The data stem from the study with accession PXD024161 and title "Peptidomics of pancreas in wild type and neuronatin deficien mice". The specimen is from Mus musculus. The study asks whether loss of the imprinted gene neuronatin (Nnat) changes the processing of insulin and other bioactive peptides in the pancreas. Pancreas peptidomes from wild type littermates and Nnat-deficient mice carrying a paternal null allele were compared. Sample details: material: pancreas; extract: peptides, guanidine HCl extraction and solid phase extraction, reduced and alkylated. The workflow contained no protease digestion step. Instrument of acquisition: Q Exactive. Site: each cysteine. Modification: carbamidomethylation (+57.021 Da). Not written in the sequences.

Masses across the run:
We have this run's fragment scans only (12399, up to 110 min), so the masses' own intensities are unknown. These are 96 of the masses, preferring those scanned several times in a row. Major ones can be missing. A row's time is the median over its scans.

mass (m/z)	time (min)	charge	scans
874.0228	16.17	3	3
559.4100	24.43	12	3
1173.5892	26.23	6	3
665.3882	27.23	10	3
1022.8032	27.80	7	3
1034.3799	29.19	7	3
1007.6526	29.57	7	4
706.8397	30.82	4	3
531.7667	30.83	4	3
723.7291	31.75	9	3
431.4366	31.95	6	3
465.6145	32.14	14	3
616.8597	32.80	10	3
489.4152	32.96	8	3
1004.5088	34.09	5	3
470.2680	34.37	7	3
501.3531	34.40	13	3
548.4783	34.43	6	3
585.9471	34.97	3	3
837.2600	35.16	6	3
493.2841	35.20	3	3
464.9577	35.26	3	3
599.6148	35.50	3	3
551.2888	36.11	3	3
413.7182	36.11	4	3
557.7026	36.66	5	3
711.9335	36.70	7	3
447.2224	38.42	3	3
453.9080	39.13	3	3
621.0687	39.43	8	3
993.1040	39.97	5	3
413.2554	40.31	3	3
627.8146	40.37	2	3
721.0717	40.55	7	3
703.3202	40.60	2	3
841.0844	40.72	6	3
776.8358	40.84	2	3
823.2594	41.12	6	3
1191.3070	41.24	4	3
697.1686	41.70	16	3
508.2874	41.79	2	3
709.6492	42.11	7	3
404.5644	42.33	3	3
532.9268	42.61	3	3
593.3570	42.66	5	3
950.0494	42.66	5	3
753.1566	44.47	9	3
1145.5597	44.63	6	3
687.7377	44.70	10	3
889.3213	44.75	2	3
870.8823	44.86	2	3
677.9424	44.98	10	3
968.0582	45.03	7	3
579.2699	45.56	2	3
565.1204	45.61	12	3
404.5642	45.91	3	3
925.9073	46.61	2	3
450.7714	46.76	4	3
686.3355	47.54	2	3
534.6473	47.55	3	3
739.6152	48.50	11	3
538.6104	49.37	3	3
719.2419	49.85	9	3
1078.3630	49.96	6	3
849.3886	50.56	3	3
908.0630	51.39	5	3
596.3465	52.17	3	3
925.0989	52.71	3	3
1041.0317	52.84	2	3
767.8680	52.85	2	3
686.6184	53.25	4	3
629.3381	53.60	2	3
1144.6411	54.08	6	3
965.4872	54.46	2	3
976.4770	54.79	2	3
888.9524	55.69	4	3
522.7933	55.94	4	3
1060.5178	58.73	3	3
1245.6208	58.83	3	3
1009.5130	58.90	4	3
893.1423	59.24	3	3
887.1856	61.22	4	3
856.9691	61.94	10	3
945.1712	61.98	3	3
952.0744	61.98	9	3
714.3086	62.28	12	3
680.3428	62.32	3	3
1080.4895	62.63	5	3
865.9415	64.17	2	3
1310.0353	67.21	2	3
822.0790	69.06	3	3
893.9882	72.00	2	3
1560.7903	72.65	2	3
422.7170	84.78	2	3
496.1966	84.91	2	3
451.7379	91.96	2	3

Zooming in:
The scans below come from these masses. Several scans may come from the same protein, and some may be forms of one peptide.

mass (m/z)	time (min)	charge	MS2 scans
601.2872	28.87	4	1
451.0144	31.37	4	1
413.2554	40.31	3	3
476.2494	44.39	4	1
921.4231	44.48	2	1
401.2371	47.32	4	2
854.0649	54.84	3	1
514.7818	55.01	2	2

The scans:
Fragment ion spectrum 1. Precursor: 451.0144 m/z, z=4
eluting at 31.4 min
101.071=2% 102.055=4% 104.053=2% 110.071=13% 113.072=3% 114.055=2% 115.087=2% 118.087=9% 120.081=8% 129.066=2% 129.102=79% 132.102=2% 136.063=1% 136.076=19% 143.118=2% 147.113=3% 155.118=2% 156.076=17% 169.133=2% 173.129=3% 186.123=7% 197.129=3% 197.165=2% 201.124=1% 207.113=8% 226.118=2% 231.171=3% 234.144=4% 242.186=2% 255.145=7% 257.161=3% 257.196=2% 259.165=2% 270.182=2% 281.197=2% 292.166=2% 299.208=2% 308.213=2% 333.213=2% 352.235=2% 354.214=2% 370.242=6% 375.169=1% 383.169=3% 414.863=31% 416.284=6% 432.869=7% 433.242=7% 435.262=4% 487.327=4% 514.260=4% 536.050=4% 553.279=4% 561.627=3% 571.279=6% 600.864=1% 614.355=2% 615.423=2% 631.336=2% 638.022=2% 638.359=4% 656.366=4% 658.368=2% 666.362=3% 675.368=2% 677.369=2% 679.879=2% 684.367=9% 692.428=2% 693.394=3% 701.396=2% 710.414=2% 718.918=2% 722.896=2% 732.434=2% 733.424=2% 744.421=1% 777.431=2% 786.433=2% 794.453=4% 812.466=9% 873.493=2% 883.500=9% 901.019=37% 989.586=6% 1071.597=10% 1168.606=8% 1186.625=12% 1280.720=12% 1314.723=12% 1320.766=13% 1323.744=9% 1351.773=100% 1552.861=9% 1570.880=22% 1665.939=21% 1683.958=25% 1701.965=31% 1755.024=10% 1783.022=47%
Suggested sequence: EDRLGLKKMDKAGKLV - 99%
Source protein: Palmitoyl-protein thioesterase 1 (Ppt1, O88531)
Ion assignments:
a1	102.06
imm. M	104.05
y1	118.09
y2	231.17
int. KAG	257.16
int. GLK	299.21
y6++	308.21
int. AGKL	370.24
int. KMD	375.17
b3-H2O	383.17
y4	416.28
y5	487.33
b4	514.26
b5-H2O	553.28
b5	571.28
y6	615.42
b6-H2O	666.36
b6	684.37
y13-NH3++	692.43
b12++	693.39
b14-NH3++	777.43
b7-H2O	794.45
b7	812.47
prec++	901.02
y9	989.59
b9	1071.60
b10-H2O	1168.61
b10	1186.63
b11	1314.72
b14-H2O	1552.86
b14	1570.88
b15-H2O	1665.94
b15	1683.96

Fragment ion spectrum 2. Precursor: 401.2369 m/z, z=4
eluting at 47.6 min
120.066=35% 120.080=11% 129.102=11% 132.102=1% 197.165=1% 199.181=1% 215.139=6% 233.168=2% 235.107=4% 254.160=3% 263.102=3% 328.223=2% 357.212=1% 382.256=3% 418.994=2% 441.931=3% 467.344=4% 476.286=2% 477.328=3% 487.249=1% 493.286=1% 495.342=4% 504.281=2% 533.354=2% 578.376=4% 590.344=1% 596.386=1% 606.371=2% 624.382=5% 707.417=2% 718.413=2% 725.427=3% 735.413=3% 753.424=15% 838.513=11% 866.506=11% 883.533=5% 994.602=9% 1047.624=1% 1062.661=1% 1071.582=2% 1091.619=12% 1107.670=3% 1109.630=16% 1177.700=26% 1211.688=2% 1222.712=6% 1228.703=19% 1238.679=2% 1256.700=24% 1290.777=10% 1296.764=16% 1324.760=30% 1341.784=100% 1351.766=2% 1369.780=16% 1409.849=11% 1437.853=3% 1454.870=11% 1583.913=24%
Suggested sequence: PRKIEEIKDFLLT - 98%
Source protein: Large ribosomal subunit protein eL38 (Rpl38, Q9JJI8)
Ion assignments:
y1	120.07
imm. F	120.08
y2-H2O	215.14
b2	254.16
y3-H2O	328.22
int. IKD	357.21
b3	382.26
a4	467.34
b4-H2O	477.33
b4	495.34
int. IKDF	504.28
a5	596.39
b5-H2O	606.37
b5	624.38
y6-H2O	718.41
a6	725.43
b6-H2O	735.41
b6	753.42
a7	838.51
b7	866.51
b8	994.60
b9-H2O	1091.62
b9	1109.63
a10	1228.70
b10-H2O	1238.68
b10	1256.70
a11	1341.78
b11-H2O	1351.77
b11	1369.78

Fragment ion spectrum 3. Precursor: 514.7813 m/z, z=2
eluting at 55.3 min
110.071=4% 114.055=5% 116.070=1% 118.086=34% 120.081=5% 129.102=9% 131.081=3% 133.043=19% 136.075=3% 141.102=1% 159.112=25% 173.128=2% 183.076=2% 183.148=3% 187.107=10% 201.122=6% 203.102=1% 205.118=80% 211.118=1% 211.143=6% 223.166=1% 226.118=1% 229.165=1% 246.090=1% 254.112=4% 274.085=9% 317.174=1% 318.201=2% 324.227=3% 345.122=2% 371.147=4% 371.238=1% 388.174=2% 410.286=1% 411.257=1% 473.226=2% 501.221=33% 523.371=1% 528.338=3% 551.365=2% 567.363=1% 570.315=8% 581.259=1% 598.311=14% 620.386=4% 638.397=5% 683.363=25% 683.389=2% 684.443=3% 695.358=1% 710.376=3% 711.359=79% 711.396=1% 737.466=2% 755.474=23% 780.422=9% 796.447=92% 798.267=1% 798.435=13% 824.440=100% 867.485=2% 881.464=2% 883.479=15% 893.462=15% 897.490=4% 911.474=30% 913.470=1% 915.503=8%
Suggested sequence: (ac)-ACARPLISV - 98%
Source protein: Large ribosomal subunit protein uL4 (Rpl4, Q9D8E6)
Ion assignments:
b1	114.06
y1	118.09
imm. C(cam)	133.04
int. IS-CO	173.13
int. PL-CO	183.15
y2-H2O	187.11
int. IS	201.12
y2	205.12
int. PL	211.14
a2	246.09
b2	274.09
y3	318.20
int. PLI	324.23
b3	345.12
int. CAR	388.17
int. PLIS	411.26
a4	473.23
b4	501.22
y5	528.34
a6	683.36
y6	684.44
b6	711.36
y7-H2O	737.47
y7	755.47
a7	796.45
b7	824.44
a8	883.48
b8-H2O	893.46
y8-H2O	897.49
b8	911.47
y8	915.50

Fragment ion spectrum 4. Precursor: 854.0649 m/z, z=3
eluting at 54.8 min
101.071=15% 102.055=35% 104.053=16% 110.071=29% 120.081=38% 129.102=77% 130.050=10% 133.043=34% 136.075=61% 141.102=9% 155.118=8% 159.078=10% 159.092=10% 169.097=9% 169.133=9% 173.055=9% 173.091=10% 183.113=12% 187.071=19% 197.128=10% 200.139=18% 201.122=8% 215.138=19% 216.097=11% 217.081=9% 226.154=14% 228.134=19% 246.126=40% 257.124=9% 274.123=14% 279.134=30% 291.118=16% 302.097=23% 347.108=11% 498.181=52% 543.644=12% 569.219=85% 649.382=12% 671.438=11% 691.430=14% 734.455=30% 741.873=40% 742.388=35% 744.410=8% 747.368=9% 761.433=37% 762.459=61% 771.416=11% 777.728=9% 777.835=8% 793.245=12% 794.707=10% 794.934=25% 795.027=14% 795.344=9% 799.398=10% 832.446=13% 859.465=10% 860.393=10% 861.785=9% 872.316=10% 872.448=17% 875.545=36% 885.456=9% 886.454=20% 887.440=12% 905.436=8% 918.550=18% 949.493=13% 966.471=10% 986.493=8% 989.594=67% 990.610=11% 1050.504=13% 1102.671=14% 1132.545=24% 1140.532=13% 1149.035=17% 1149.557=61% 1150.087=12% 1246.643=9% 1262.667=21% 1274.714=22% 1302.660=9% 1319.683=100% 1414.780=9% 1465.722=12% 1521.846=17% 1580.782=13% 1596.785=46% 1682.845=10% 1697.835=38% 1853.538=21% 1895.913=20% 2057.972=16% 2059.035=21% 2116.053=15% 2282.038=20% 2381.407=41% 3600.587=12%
Suggested sequence: no peptide assigned

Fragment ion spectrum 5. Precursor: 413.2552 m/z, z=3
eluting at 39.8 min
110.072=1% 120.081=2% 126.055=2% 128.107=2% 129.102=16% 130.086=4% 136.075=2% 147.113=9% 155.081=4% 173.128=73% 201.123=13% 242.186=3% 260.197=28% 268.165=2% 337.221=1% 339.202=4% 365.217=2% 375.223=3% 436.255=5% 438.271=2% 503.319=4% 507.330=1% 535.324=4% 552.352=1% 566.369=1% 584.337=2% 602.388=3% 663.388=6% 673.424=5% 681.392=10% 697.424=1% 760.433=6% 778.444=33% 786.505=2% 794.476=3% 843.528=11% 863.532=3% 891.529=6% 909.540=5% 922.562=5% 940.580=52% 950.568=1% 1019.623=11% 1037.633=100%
Suggested sequence: SLPPGLAVKDLK - 99%
Source protein: Large ribosomal subunit protein eL38 (Rpl38, Q9JJI8)
Ion assignments:
y1-H2O	129.10
y1-NH3	130.09
y1	147.11
int. PG	155.08
a2	173.13
b2	201.12
y2-H2O	242.19
y2	260.20
int. PGL	268.17
int. PGLA	339.20
int. LPPG	365.22
y3	375.22
int. PPGLA	436.26
int. PGLAV	438.27
y4	503.32
int. PPGLAV	535.32
y5	602.39
y6	673.42
y7	786.51
y8	843.53
b9	863.53
y9-H2O	922.56
y9	940.58
y10-H2O	1019.62
y10	1037.63

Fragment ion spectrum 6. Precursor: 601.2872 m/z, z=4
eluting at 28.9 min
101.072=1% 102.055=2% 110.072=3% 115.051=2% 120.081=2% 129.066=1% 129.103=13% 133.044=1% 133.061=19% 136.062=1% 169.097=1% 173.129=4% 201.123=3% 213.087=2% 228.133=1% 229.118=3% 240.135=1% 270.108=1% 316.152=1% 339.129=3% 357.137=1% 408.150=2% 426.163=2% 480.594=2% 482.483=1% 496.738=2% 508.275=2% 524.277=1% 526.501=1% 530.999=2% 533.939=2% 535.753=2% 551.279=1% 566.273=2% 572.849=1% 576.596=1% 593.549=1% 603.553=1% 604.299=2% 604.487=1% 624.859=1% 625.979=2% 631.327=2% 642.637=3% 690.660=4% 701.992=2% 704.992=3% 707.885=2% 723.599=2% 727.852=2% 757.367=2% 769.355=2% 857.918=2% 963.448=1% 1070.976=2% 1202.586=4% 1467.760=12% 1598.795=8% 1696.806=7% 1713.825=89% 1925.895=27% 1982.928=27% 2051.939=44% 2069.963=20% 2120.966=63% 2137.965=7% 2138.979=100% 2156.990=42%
Suggested sequence: RESAAQKFQRQHMDPDGSSIN - 90%
Source protein: Ribonuclease pancreatic (Rnase1, P00683)
Ion assignments:
imm. Q	101.07
imm. E	102.06
imm. H	110.07
y1-H2O	115.05
imm. F	120.08
y1	133.06
int. SI-CO	173.13
int. SI	201.12
int. DP	213.09
y2-H2O	228.13
y2-NH3	229.12
int. PDG	270.11
y3-NH3	316.15
b15+++	604.30
b16+++	642.64
b18+++	690.66
b20+++	757.37
b16++	963.45
b12	1467.76
b13	1598.80
b14-NH3	1696.81
b14	1713.83
b16	1925.90
b17	1982.93
b18-H2O	2051.94
b18	2069.96
b19-H2O	2138.98
b19	2156.99

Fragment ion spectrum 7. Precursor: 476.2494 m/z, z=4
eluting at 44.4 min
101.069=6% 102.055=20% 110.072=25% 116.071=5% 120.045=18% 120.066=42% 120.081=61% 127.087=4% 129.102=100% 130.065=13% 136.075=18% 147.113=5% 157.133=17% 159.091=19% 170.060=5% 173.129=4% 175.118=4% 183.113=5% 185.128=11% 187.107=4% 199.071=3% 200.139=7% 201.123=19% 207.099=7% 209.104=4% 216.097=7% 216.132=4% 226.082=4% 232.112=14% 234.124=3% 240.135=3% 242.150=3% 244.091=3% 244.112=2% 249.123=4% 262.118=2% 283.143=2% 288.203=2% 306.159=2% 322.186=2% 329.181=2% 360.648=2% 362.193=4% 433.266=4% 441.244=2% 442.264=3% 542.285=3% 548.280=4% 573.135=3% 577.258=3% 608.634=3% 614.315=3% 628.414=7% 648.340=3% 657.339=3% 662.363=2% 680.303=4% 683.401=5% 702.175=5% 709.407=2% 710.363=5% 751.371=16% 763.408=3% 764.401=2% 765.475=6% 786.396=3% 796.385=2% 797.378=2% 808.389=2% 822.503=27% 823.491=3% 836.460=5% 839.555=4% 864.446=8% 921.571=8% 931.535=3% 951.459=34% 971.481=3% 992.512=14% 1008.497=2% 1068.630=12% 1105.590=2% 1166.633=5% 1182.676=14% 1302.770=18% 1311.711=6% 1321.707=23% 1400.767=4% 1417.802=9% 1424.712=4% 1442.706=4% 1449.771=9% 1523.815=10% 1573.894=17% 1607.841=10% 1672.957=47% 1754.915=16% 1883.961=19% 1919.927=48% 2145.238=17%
Suggested sequence: LAKEGDHLQISKEWFT - 99%
Source protein: Palmitoyl-protein thioesterase 1 (Ppt1, O88531)
Ion assignments:
y1-H2O	102.06
imm. H	110.07
y1	120.07
imm. F	120.08
a2	157.13
imm. W	159.09
b2	185.13
y2-H2O	249.12
int. AKE	329.18
b4	442.26
b6	614.32
y5	710.36
b7	751.37
y6	797.38
a8	836.46
b8	864.45
b9	992.51
b10	1105.59
y12-H2O	1442.71
b13	1449.77

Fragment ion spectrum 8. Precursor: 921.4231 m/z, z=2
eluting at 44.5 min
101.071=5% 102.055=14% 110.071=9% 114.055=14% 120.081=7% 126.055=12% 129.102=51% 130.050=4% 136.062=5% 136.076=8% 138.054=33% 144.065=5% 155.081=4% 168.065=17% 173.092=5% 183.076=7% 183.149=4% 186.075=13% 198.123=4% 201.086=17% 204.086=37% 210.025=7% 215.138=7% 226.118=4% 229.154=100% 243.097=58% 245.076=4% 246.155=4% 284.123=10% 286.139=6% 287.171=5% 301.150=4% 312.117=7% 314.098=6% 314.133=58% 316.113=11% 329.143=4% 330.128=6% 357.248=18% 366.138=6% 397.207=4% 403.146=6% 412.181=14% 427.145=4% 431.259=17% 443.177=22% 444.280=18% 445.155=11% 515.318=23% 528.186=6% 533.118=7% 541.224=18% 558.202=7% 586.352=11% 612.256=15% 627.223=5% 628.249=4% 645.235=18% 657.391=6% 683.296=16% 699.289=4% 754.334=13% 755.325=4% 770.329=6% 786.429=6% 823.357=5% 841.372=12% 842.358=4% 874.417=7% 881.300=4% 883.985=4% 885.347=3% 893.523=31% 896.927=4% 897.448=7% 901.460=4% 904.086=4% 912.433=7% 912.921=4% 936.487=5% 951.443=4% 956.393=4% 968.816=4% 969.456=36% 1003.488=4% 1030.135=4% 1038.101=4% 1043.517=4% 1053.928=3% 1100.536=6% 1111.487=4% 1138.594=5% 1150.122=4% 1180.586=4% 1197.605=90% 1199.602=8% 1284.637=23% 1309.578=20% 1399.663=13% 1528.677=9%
Suggested sequence: (ac)-AEAEDSPGEQEAAASKPL - 99%
Source protein: Protein YIPF6 (Yipf6, Q8BR70)
Ion assignments:
imm. Q	101.07
imm. E	102.06
b1	114.06
int. PG	155.08
int. EA-CO	173.09
int. EA-H2O	183.08
int. EA	201.09
y2	229.15
b2	243.10
int. ED	245.08
int. PGE	284.12
a3	286.14
int. ASK	287.17
int. AAAS	301.15
int. EAE-H2O	312.12
b3	314.13
int. AED	316.11
int. QEA	329.14
int. EAE	330.13
y3	357.25
int. AEDS	403.15
int. PGEQ	412.18
b4	443.18
y4	444.28
int. EAED	445.16
y5	515.32
int. PGEQE	541.22
b5	558.20
y6	586.35
int. PGEQEA	612.26
b6-H2O	627.22
b6	645.24
y7	657.39
y8	786.43
y12-NH3	1180.59
y12	1197.61
y13	1284.64
y14	1399.66

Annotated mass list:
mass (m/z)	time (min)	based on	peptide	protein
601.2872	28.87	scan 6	RESAAQKFQRQHMDPDGSSIN	Rnase1
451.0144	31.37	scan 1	EDRLGLKKMDKAGKLV	Ppt1
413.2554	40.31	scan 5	SLPPGLAVKDLK	Rpl38
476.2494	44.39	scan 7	LAKEGDHLQISKEWFT	Ppt1
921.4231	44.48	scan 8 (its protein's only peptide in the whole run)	(ac)-AEAEDSPGEQEAAASKPL	Yipf6 (rests on one peptide)
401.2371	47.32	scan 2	PRKIEEIKDFLLT	Rpl38
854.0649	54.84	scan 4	unlabelled	-
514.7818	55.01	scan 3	(ac)-ACARPLISV	Rpl4

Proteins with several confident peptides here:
- Scans 1 and 7: 2 peptides of Palmitoyl-protein thioesterase 1 (Ppt1, O88531). These scans cover residues 266-281 and 283-298 of its 306 residues.
- Scans 2 and 5: 2 peptides of Large ribosomal subunit protein eL38 (Rpl38, Q9JJI8). These scans cover residues 2-14 and 59-70 of its 70 residues.